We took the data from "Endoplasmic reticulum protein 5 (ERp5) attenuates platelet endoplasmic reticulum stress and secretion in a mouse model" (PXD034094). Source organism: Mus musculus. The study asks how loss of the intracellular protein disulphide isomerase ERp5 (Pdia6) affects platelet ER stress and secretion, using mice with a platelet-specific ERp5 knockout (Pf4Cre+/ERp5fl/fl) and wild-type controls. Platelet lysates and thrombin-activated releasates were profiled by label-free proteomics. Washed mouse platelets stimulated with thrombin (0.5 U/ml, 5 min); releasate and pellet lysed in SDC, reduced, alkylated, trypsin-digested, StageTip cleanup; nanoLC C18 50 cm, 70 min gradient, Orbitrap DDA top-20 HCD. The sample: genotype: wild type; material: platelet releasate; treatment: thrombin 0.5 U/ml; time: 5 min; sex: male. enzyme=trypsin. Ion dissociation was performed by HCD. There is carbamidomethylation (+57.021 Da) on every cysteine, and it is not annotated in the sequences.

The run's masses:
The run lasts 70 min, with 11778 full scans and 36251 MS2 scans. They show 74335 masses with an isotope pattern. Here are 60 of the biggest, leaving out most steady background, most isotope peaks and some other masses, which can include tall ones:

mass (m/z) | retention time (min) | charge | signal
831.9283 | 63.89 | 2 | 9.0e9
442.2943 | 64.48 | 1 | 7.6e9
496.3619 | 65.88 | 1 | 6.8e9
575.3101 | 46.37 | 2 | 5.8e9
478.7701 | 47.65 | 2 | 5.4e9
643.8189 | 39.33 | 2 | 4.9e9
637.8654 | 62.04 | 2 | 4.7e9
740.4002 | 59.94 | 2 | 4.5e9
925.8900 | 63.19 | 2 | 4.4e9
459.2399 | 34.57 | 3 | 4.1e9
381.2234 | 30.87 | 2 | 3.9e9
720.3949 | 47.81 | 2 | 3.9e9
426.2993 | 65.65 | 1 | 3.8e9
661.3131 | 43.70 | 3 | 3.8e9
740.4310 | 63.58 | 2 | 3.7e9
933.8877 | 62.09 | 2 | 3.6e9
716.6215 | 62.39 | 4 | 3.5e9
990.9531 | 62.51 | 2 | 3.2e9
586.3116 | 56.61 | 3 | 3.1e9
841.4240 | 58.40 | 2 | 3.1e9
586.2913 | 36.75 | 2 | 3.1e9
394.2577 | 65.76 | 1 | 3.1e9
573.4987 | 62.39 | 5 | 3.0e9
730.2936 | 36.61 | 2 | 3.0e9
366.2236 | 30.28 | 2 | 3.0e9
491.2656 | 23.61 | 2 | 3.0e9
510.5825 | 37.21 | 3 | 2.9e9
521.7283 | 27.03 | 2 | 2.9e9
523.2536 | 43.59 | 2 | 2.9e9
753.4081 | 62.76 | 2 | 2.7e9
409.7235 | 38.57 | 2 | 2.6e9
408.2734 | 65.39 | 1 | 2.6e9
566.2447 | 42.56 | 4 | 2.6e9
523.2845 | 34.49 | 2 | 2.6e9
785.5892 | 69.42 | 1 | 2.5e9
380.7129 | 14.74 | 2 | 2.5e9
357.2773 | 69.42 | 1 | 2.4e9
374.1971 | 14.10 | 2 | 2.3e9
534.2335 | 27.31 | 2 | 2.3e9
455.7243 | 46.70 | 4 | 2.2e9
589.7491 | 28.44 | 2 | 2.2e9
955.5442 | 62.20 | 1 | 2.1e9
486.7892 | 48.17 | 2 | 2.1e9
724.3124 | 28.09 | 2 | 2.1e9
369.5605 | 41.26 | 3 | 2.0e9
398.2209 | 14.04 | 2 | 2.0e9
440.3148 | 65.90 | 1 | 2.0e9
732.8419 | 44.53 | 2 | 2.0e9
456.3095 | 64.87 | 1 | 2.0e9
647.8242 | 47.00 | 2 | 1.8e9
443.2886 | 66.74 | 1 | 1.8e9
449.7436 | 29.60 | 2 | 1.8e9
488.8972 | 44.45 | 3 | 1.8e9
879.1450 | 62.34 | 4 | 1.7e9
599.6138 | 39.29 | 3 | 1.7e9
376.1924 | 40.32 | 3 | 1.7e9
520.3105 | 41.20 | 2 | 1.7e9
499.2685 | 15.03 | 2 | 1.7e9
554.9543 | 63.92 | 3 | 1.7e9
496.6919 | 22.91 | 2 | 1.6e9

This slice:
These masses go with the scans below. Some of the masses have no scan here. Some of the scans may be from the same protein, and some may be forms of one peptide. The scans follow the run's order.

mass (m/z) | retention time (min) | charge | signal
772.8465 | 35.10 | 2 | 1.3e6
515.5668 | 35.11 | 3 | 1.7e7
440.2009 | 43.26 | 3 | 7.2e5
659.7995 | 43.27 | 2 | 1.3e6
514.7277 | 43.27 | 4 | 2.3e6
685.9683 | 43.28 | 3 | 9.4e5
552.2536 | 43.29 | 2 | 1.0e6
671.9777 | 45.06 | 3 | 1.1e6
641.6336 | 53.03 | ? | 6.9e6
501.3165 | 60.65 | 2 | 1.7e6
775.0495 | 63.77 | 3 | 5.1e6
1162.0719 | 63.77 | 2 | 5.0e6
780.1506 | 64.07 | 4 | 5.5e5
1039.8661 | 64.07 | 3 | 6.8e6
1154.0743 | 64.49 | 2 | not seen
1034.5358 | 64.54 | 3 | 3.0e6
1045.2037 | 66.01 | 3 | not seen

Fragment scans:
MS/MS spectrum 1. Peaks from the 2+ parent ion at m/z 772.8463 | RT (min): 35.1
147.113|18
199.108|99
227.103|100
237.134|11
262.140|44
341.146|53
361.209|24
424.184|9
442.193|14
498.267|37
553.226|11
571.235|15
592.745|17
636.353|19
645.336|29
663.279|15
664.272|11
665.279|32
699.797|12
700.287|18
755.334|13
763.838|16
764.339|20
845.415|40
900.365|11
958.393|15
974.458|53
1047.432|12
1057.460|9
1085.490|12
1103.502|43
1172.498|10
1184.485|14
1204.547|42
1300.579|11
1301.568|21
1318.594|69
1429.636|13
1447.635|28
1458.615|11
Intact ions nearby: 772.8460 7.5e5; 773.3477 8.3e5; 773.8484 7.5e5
Peptide matches:
1. PENTEEAEFHVDK: 99%
Peaks accounted for:
147.113|18 (y1)
199.108|99 (a2)
227.103|100 (b2)
237.134|11 (int(HV))
262.140|44 (y2)
341.146|53 (b3)
361.209|24 (y3)
424.184|9 (b4-H2O)
442.193|14 (b4)
498.267|37 (y4)
553.226|11 (b5-H2O)
571.235|15 (b5)
592.745|17 (b10^2)
636.353|19 (n/a)
645.336|29 (y5)
663.279|15 (n/a)
664.272|11 (n/a)
665.279|32 (n/a)
699.797|12 (b12^2)
700.287|18 (n/a)
755.334|13 (n/a)
763.838|16 (p-H2O^2)
764.339|20 (p-NH3^2)
845.415|40 (y7)
900.365|11 (b8)
958.393|15 (n/a)
974.458|53 (y8)
1047.432|12 (b9)
1057.460|9 (n/a)
1085.490|12 (y9-H2O)
1103.502|43 (y9)
1172.498|10 (n/a)
1184.485|14 (b10)
1204.547|42 (y10)
1300.579|11 (y11-H2O)
1301.568|21 (y11-NH3)
1318.594|69 (y11)
1429.636|13 (y12-H2O)
1447.635|28 (y12)
1458.615|11 (n/a)

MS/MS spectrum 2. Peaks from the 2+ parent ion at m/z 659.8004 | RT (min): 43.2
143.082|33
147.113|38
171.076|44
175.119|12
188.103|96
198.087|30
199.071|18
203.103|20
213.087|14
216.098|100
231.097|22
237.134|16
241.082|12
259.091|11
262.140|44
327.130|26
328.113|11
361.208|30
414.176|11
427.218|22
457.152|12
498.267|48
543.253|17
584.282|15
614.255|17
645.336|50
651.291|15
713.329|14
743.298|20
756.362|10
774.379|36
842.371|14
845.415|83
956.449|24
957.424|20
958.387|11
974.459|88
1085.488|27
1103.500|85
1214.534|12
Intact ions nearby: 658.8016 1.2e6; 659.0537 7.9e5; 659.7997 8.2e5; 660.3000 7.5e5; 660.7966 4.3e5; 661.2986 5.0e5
Against scan 1, the neutral mass is about 226.09 Da lighter. The peaks in common include scan 1's y1, y2, y3, y4, y5, y7, y8 and y9. Moved by the same mass: that scan's b4 to 216.098 (b2 here), b10 to 958.387 (b8 here).
Peptide matches:
1. NTEEAEFHVDK: 99%
Peaks accounted for:
143.082|33 (n/a)
147.113|38 (y1)
171.076|44 (n/a)
175.119|12 (n/a)
188.103|96 (a2)
198.087|30 (b2-H2O)
199.071|18 (b2-NH3)
203.103|20 (int(TE-CO))
213.087|14 (int(TE-H2O))
216.098|100 (b2)
231.097|22 (int(TE))
237.134|16 (int(HV))
241.082|12 (int(EE-H2O))
259.091|11 (int(EE))
262.140|44 (y2)
327.130|26 (b3-H2O)
328.113|11 (b3-NH3)
361.208|30 (y3)
414.176|11 (int(EFH))
427.218|22 (n/a)
457.152|12 (b4-NH3)
498.267|48 (y4)
543.253|17 (y9-H2O^2)
584.282|15 (n/a)
614.255|17 (n/a)
645.336|50 (y5)
651.291|15 (p-NH3^2)
713.329|14 (n/a)
743.298|20 (n/a)
756.362|10 (y6-H2O)
774.379|36 (y6)
842.371|14 (n/a)
845.415|83 (y7)
956.449|24 (y8-H2O)
957.424|20 (y8-NH3)
958.387|11 (b8)
974.459|88 (y8)
1085.488|27 (y9-H2O)
1103.500|85 (y9)
1214.534|12 (n/a)

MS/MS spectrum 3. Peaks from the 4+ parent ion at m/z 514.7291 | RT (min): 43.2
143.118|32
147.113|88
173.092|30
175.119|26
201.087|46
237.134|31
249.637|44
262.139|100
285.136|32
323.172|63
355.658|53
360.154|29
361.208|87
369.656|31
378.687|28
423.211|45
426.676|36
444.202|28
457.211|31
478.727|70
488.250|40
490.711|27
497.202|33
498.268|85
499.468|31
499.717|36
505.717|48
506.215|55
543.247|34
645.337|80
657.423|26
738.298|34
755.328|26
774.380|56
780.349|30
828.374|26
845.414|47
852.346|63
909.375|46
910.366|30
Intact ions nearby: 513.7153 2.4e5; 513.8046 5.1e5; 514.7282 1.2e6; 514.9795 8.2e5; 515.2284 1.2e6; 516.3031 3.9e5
Compared with scan 1, the neutral mass is about 511.21 Da heavier. Recurring here: that scan's y1, y2, y3, y4, y5 and y7. Moved by the same mass: scan 1's b2 to 738.298 (b6 here), b3 to 852.346 (b7 here).
Peptide matches:
1. KPFDPENTEEAEFHVDK with an aluminium ion in place of three protons (+23.958 Da) (unlocalised): 90%
Peaks accounted for:
143.118|32 (n/a)
147.113|88 (y1)
173.092|30 (int(EA-CO))
175.119|26 (n/a)
201.087|46 (int(EA))
237.134|31 (int(HV))
249.637|44 (y4^2)
262.139|100 (y2)
285.136|32 (int(FH))
323.172|63 (y5^2)
355.658|53 (n/a)
360.154|29 (int(PFD))
361.208|87 (y3)
369.656|31 (b6^2)
378.687|28 (y6-H2O^2)
423.211|45 (y7^2)
426.676|36 (b7^2)
444.202|28 (n/a)
457.211|31 (int(PFDP))
478.727|70 (y8-H2O^2)
488.250|40 (b4)
490.711|27 (n/a)
497.202|33 (n/a)
498.268|85 (y4)
499.468|31 (n/a)
499.717|36 (n/a)
505.717|48 (n/a)
506.215|55 (n/a)
543.247|34 (y9-H2O^2)
645.337|80 (y5)
657.423|26 (n/a)
738.298|34 (b6)
755.328|26 (n/a)
774.380|56 (y6)
780.349|30 (n/a)
828.374|26 (n/a)
845.414|47 (y7)
852.346|63 (b7)
909.375|46 (n/a)
910.366|30 (n/a)

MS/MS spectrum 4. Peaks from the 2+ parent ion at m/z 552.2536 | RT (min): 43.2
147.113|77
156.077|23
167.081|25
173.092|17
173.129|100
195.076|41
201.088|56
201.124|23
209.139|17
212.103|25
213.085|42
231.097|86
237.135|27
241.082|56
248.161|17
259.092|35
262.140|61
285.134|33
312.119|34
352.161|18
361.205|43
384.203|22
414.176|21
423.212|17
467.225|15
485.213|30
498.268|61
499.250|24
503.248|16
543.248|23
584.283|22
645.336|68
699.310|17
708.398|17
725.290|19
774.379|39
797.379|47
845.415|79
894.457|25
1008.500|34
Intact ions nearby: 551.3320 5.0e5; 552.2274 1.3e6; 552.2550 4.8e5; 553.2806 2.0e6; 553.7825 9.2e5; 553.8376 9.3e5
Relative to scan 2, the neutral mass is about 215.09 Da lighter. The two peak together, so the shorter may have broken off the longer in the ion source. The peaks in common include that scan's y1, y2, y3, y4, y5, y6 and y7.
Peptide matches:
1. EEAEFHVDK: 99%
Peaks accounted for:
147.113|77 (y1)
156.077|23 (n/a)
167.081|25 (n/a)
173.092|17 (int(EA-CO))
173.129|100 (n/a)
195.076|41 (n/a)
201.088|56 (int(EA))
201.124|23 (n/a)
209.139|17 (int(HV-CO))
212.103|25 (n/a)
213.085|42 (n/a)
231.097|86 (a2)
237.135|27 (int(HV))
241.082|56 (b2-H2O)
248.161|17 (n/a)
259.092|35 (b2)
262.140|61 (y2)
285.134|33 (int(FH))
312.119|34 (b3-H2O)
352.161|18 (int(HVD))
361.205|43 (y3)
384.203|22 (int(FHV))
414.176|21 (int(EFH))
423.212|17 (y7^2)
467.225|15 (n/a)
485.213|30 (int(AEFH))
498.268|61 (y4)
499.250|24 (n/a)
503.248|16 (n/a)
543.248|23 (p-H2O^2)
584.283|22 (n/a)
645.336|68 (y5)
699.310|17 (n/a)
708.398|17 (n/a)
725.290|19 (b6-H2O)
774.379|39 (y6)
797.379|47 (n/a)
845.415|79 (y7)
894.457|25 (n/a)
1008.500|34 (n/a)

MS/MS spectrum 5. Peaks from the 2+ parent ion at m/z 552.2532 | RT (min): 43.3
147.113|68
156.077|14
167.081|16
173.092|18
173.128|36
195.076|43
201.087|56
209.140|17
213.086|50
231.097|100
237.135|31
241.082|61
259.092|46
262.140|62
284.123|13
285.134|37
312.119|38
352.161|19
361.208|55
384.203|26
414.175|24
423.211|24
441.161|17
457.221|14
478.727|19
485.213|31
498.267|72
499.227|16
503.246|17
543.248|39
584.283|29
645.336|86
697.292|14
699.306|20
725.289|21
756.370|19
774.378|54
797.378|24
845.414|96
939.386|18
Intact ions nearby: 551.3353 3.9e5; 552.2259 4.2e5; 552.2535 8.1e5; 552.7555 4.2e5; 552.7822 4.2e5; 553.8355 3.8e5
Same precursor as scan 4 and at about the same time. The peaks in common include that scan's y1, y2, y3, y4, y5, y6, y7 and y7^2.
Peptide matches:
1. EEAEFHVDK: 99%
Peaks accounted for:
147.113|68 (y1)
156.077|14 (n/a)
167.081|16 (n/a)
173.092|18 (int(EA-CO))
173.128|36 (n/a)
195.076|43 (n/a)
201.087|56 (int(EA))
209.140|17 (int(HV-CO))
213.086|50 (n/a)
231.097|100 (a2)
237.135|31 (int(HV))
241.082|61 (b2-H2O)
259.092|46 (b2)
262.140|62 (y2)
284.123|13 (n/a)
285.134|37 (int(FH))
312.119|38 (b3-H2O)
352.161|19 (int(HVD))
361.208|55 (y3)
384.203|26 (int(FHV))
414.175|24 (int(EFH))
423.211|24 (y7^2)
441.161|17 (b4-H2O)
457.221|14 (n/a)
478.727|19 (y8-H2O^2)
485.213|31 (int(AEFH))
498.267|72 (y4)
499.227|16 (int(FHVD))
503.246|17 (n/a)
543.248|39 (p-H2O^2)
584.283|29 (n/a)
645.336|86 (y5)
697.292|14 (n/a)
699.306|20 (n/a)
725.289|21 (b6-H2O)
756.370|19 (y6-H2O)
774.378|54 (y6)
797.378|24 (n/a)
845.414|96 (y7)
939.386|18 (b8-H2O)

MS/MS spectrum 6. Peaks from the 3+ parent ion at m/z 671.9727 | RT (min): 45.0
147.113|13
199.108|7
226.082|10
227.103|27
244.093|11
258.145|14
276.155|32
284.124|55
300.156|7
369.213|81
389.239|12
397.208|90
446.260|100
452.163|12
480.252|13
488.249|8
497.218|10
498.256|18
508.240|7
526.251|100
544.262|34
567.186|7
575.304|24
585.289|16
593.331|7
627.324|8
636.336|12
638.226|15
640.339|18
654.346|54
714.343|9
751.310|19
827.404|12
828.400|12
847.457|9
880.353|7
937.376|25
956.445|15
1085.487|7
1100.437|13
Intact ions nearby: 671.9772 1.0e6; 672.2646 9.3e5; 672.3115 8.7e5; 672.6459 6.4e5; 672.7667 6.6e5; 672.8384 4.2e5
Peptide matches:
1. KPFDPENTEEAEFHVD(-18.01)K: 35%
Peaks accounted for:
147.113|13 (y1)
199.108|7 (n/a)
226.082|10 (n/a)
227.103|27 (y2-NH3)
244.093|11 (n/a)
258.145|14 (n/a)
276.155|32 (n/a)
284.124|55 (n/a)
300.156|7 (n/a)
369.213|81 (n/a)
389.239|12 (n/a)
397.208|90 (n/a)
446.260|100 (n/a)
452.163|12 (n/a)
480.252|13 (y4)
488.249|8 (b4)
497.218|10 (n/a)
498.256|18 (n/a)
508.240|7 (n/a)
526.251|100 (n/a)
544.262|34 (n/a)
567.186|7 (n/a)
575.304|24 (n/a)
585.289|16 (n/a)
593.331|7 (n/a)
627.324|8 (y5)
636.336|12 (n/a)
638.226|15 (n/a)
640.339|18 (n/a)
654.346|54 (n/a)
714.343|9 (b6)
751.310|19 (n/a)
827.404|12 (y7)
828.400|12 (n/a)
847.457|9 (n/a)
880.353|7 (n/a)
937.376|25 (n/a)
956.445|15 (y8)
1085.487|7 (y9)
1100.437|13 (n/a)

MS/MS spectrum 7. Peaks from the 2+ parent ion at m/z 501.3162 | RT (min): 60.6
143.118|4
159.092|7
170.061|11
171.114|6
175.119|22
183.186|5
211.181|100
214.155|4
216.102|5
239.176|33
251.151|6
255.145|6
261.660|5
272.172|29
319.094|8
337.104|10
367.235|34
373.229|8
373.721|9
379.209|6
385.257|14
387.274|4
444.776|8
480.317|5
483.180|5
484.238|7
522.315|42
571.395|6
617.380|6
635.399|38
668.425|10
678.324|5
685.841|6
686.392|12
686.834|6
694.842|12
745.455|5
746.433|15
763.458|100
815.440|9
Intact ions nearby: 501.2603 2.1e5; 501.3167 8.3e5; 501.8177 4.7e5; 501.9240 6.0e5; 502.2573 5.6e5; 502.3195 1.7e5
Peptide matches:
1. (+26.02)-LVQIHIPR: 75%
Peaks accounted for:
143.118|4 (n/a)
159.092|7 (n/a)
170.061|11 (n/a)
171.114|6 (n/a)
175.119|22 (y1)
183.186|5 (n/a)
211.181|100 (a2)
214.155|4 (n/a)
216.102|5 (n/a)
239.176|33 (b2)
251.151|6 (int(IH))
255.145|6 (y2-NH3)
261.660|5 (y4^2)
272.172|29 (y2)
319.094|8 (n/a)
337.104|10 (n/a)
367.235|34 (b3)
373.229|8 (n/a)
373.721|9 (y6-NH3^2)
379.209|6 (int(QIH))
385.257|14 (y3)
387.274|4 (n/a)
444.776|8 (n/a)
480.317|5 (b4)
483.180|5 (n/a)
484.238|7 (n/a)
522.315|42 (y4)
571.395|6 (n/a)
617.380|6 (b5)
635.399|38 (y5)
668.425|10 (n/a)
678.324|5 (n/a)
685.841|6 (n/a)
686.392|12 (n/a)
686.834|6 (n/a)
694.842|12 (n/a)
745.455|5 (n/a)
746.433|15 (y6-NH3)
763.458|100 (y6)
815.440|9 (n/a)

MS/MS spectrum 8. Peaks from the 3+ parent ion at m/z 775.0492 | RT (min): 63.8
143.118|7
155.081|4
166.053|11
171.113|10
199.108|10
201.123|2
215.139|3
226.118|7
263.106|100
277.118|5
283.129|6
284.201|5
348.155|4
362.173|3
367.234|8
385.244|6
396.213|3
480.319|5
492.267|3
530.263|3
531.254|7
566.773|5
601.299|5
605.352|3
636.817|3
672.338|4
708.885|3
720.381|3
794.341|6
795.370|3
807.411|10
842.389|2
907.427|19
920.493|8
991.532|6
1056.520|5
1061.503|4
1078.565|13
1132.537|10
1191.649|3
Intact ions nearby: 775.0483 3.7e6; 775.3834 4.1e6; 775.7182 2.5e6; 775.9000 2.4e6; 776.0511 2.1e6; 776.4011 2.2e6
Peptide matches:
1. AVLTIDETGTEAAAATVFEAVPM(+15.99): 85%
Peaks accounted for:
143.118|7 (a2)
155.081|4 (n/a)
166.053|11 (y1)
171.113|10 (b2)
199.108|10 (y2-CH4SO)
201.123|2 (int(TV))
215.139|3 (int(LT))
226.118|7 (n/a)
263.106|100 (y2)
277.118|5 (int(FE))
283.129|6 (n/a)
284.201|5 (n/a)
348.155|4 (int(FEA))
362.173|3 (y3)
367.234|8 (b4-H2O)
385.244|6 (b4)
396.213|3 (n/a)
480.319|5 (b5-H2O)
492.267|3 (n/a)
530.263|3 (n/a)
531.254|7 (n/a)
566.773|5 (n/a)
601.299|5 (n/a)
605.352|3 (n/a)
636.817|3 (n/a)
672.338|4 (n/a)
708.885|3 (n/a)
720.381|3 (n/a)
794.341|6 (n/a)
795.370|3 (n/a)
807.411|10 (n/a)
842.389|2 (n/a)
907.427|19 (n/a)
920.493|8 (n/a)
991.532|6 (n/a)
1056.520|5 (n/a)
1061.503|4 (n/a)
1078.565|13 (n/a)
1132.537|10 (n/a)
1191.649|3 (n/a)

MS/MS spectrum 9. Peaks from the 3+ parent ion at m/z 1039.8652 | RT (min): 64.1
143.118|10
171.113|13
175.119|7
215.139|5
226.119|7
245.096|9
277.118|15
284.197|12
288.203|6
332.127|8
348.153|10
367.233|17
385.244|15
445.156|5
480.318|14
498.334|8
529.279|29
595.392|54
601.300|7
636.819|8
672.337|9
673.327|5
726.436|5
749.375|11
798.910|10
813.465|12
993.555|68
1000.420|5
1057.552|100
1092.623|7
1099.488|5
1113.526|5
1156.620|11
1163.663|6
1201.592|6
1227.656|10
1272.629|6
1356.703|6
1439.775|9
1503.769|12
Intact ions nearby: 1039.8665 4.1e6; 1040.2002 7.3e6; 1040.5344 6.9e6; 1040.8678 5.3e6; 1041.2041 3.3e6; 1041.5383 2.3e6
Relative to scan 8, this peptide measures about 794.45 Da heavier. Shared peaks include scan 8's b2 and b4. Moved by the same mass: that scan's y2 to 1057.552 (y9 here), y3 to 1156.620 (y10 here).
Peptide matches:
1. AVLTIDETGTEAAAATVFEAVPM(+15.99)SMPPILR: 99%
Peaks accounted for:
143.118|10 (a2)
171.113|13 (b2)
175.119|7 (y1)
215.139|5 (int(LT))
226.119|7 (n/a)
245.096|9 (int(PM(+15.99)))
277.118|15 (int(FE))
284.197|12 (b3)
288.203|6 (y2)
332.127|8 (int(PM(+15.99)S))
348.153|10 (int(FEA))
367.233|17 (b4-H2O)
385.244|15 (b4)
445.156|5 (n/a)
480.318|14 (b5-H2O)
498.334|8 (n/a)
529.279|29 (y9^2)
595.392|54 (y5)
601.300|7 (n/a)
636.819|8 (n/a)
672.337|9 (n/a)
673.327|5 (n/a)
726.436|5 (y6)
749.375|11 (n/a)
798.910|10 (n/a)
813.465|12 (y7)
993.555|68 (y9-CH4SO)
1000.420|5 (n/a)
1057.552|100 (y9)
1092.623|7 (y10-CH4SO)
1099.488|5 (n/a)
1113.526|5 (n/a)
1156.620|11 (y10)
1163.663|6 (y11-CH4SO)
1201.592|6 (b12)
1227.656|10 (y11)
1272.629|6 (b13)
1356.703|6 (y12)
1439.775|9 (y13-CH4SO)
1503.769|12 (y13)

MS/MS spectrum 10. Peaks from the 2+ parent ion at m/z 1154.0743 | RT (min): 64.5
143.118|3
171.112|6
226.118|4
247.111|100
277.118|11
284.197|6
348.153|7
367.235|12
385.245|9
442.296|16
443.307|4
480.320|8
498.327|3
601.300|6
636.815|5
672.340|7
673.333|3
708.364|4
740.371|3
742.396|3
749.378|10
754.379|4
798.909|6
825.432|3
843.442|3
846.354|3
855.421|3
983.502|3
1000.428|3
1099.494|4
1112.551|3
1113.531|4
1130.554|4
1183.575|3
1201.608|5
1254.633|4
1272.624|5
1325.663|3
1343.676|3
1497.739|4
Compared with scan 8, this peptide measures about 15.99 Da lighter. Recurring here: scan 8's b2 and b4. Shifted by that mass: that scan's y2 to 247.111.
Peptide matches:
1. AVLTIDETGTEAAAATVFEAVPM: 99%
Peaks accounted for:
143.118|3 (a2)
171.112|6 (b2)
226.118|4 (n/a)
247.111|100 (y2)
277.118|11 (int(FE))
284.197|6 (b3)
348.153|7 (int(FEA))
367.235|12 (b4-H2O)
385.245|9 (b4)
442.296|16 (n/a)
443.307|4 (n/a)
480.320|8 (b5-H2O)
498.327|3 (b5)
601.300|6 (n/a)
636.815|5 (n/a)
672.340|7 (n/a)
673.333|3 (n/a)
708.364|4 (n/a)
740.371|3 (n/a)
742.396|3 (b7)
749.378|10 (n/a)
754.379|4 (n/a)
798.909|6 (n/a)
825.432|3 (b8-H2O)
843.442|3 (b8)
846.354|3 (n/a)
855.421|3 (n/a)
983.502|3 (b10-H2O)
1000.428|3 (n/a)
1099.494|4 (n/a)
1112.551|3 (b11-H2O)
1113.531|4 (n/a)
1130.554|4 (b11)
1183.575|3 (b12-H2O)
1201.608|5 (b12)
1254.633|4 (b13-H2O)
1272.624|5 (b13)
1325.663|3 (b14-H2O)
1343.676|3 (b14)
1497.739|4 (b16-H2O)

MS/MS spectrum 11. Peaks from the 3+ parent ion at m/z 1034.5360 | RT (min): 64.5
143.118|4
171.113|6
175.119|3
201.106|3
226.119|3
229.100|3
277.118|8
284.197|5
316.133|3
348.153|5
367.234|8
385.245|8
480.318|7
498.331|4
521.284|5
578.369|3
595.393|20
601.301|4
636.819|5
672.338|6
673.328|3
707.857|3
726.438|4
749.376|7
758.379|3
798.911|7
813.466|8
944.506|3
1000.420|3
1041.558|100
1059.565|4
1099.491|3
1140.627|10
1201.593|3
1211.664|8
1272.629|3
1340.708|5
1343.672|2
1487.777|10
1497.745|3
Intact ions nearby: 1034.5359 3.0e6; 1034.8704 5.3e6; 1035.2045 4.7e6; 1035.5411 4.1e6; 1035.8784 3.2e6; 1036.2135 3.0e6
Against scan 9, the neutral mass is about 15.99 Da lighter. Shared peaks include that scan's b3, b4, b12, b13, y1, y5, y6 and y7. Moved by the same mass, divided by the ion's charge: that scan's y9 to 1041.558, y9^2 to 521.284, y10 to 1140.627, y11 to 1211.664, y12 to 1340.708.
Peptide matches:
1. AVLTIDETGTEAAAATVFEAVPMSMPPILR: 99%
Peaks accounted for:
143.118|4 (a2)
171.113|6 (b2)
175.119|3 (y1)
201.106|3 (int(PM-CO))
226.119|3 (n/a)
229.100|3 (int(PM))
277.118|8 (int(FE))
284.197|5 (b3)
316.133|3 (int(PMS))
348.153|5 (int(FEA))
367.234|8 (b4-H2O)
385.245|8 (b4)
480.318|7 (b5-H2O)
498.331|4 (b5)
521.284|5 (y9^2)
578.369|3 (y5-NH3)
595.393|20 (y5)
601.301|4 (n/a)
636.819|5 (n/a)
672.338|6 (n/a)
673.328|3 (n/a)
707.857|3 (n/a)
726.438|4 (y6)
749.376|7 (n/a)
758.379|3 (n/a)
798.911|7 (n/a)
813.466|8 (y7)
944.506|3 (y8)
1000.420|3 (n/a)
1041.558|100 (y9)
1059.565|4 (n/a)
1099.491|3 (n/a)
1140.627|10 (y10)
1201.593|3 (b12)
1211.664|8 (y11)
1272.629|3 (b13)
1340.708|5 (y12)
1343.672|2 (b14)
1487.777|10 (y13)
1497.745|3 (b16-H2O)

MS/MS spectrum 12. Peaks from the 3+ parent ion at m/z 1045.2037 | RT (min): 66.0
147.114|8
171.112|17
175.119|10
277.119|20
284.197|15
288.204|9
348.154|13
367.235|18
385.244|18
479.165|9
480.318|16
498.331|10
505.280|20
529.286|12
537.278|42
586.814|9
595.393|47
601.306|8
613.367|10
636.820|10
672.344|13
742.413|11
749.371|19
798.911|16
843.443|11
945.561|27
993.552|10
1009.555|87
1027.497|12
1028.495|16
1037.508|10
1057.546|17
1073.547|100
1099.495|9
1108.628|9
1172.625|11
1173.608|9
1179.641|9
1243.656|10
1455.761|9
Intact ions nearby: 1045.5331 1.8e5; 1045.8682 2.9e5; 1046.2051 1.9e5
Compared with scan 9, this peptide measures about 16.02 Da heavier. Shared peaks include that scan's b2, b3, b4, y1, y2 and y5. Moved by the same mass, divided by the ion's charge: that scan's y9 to 1073.547, y9^2 to 537.278, y10 to 1172.625, y11 to 1243.656.
Peptide matches:
1. AVLTIDETGTEAAAATVFEAVPM(+15.99)SM(+15.99)PPILR: 90%
Peaks accounted for:
147.114|8 (n/a)
171.112|17 (b2)
175.119|10 (y1)
277.119|20 (int(FE))
284.197|15 (b3)
288.204|9 (y2)
348.154|13 (int(FEA))
367.235|18 (b4-H2O)
385.244|18 (b4)
479.165|9 (int(PM(+15.99)SM(+15.99)))
480.318|16 (b5-H2O)
498.331|10 (b5)
505.280|20 (y9-CH4SO^2)
529.286|12 (n/a)
537.278|42 (y9^2)
586.814|9 (y10^2)
595.393|47 (y5)
601.306|8 (n/a)
613.367|10 (n/a)
636.820|10 (n/a)
672.344|13 (n/a)
742.413|11 (n/a)
749.371|19 (n/a)
798.911|16 (n/a)
843.443|11 (b8)
945.561|27 (n/a)
993.552|10 (n/a)
1009.555|87 (y9-CH4SO)
1027.497|12 (n/a)
1028.495|16 (n/a)
1037.508|10 (n/a)
1057.546|17 (n/a)
1073.547|100 (y9)
1099.495|9 (n/a)
1108.628|9 (n/a)
1172.625|11 (y10)
1173.608|9 (n/a)
1179.641|9 (n/a)
1243.656|10 (y11)
1455.761|9 (y13-CH4SO)

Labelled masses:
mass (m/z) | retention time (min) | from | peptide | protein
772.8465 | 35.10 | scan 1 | PENTEEAEFHVDK | Serpina1b
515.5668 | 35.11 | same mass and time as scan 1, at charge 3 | PENTEEAEFHVDK | Serpina1b
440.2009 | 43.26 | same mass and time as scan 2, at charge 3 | NTEEAEFHVDK | Serpina1b
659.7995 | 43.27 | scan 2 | NTEEAEFHVDK | Serpina1b
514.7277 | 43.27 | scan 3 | KPFDPENTEEAEFHVDK plus an aluminium ion in place of three protons (+23.958 Da), site not determined | Serpina1b
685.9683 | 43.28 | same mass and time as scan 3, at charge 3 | KPFDPENTEEAEFHVDK, carrying an aluminium ion in place of three protons (+23.958 Da) at an undetermined site | Serpina1b
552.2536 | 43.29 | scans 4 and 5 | EEAEFHVDK | Serpina1b
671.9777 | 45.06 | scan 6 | KPFDPENTEEAEFHVD(-18.01)K (only a guess) | Serpina1b, if the peptide is right
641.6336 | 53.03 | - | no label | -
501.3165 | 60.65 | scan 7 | (+26.02)-LVQIHIPR (uncertain) | Serpina1b, if the peptide is right
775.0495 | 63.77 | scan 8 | AVLTIDETGTEAAAATVFEAVPM(+15.99) | Serpina1b
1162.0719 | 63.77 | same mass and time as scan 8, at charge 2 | AVLTIDETGTEAAAATVFEAVPM(+15.99) | Serpina1b
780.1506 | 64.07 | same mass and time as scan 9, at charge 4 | AVLTIDETGTEAAAATVFEAVPM(+15.99)SMPPILR | Serpina1b
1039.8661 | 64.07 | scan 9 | AVLTIDETGTEAAAATVFEAVPM(+15.99)SMPPILR | Serpina1b
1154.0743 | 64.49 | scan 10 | AVLTIDETGTEAAAATVFEAVPM | Serpina1b
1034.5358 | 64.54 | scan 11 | AVLTIDETGTEAAAATVFEAVPMSMPPILR | Serpina1b
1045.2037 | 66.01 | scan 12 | AVLTIDETGTEAAAATVFEAVPM(+15.99)SM(+15.99)PPILR | Serpina1b

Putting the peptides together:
- Scans 1, 2, 3, 4, 5, 8, 9, 10, 11 and 12: 6 peptides of Alpha-1-antitrypsin 1-2 (Serpina1b, P22599). These scans cover residues 214-230 and 355-384 of its 413 residues. Scans 6 and 7 may belong here too.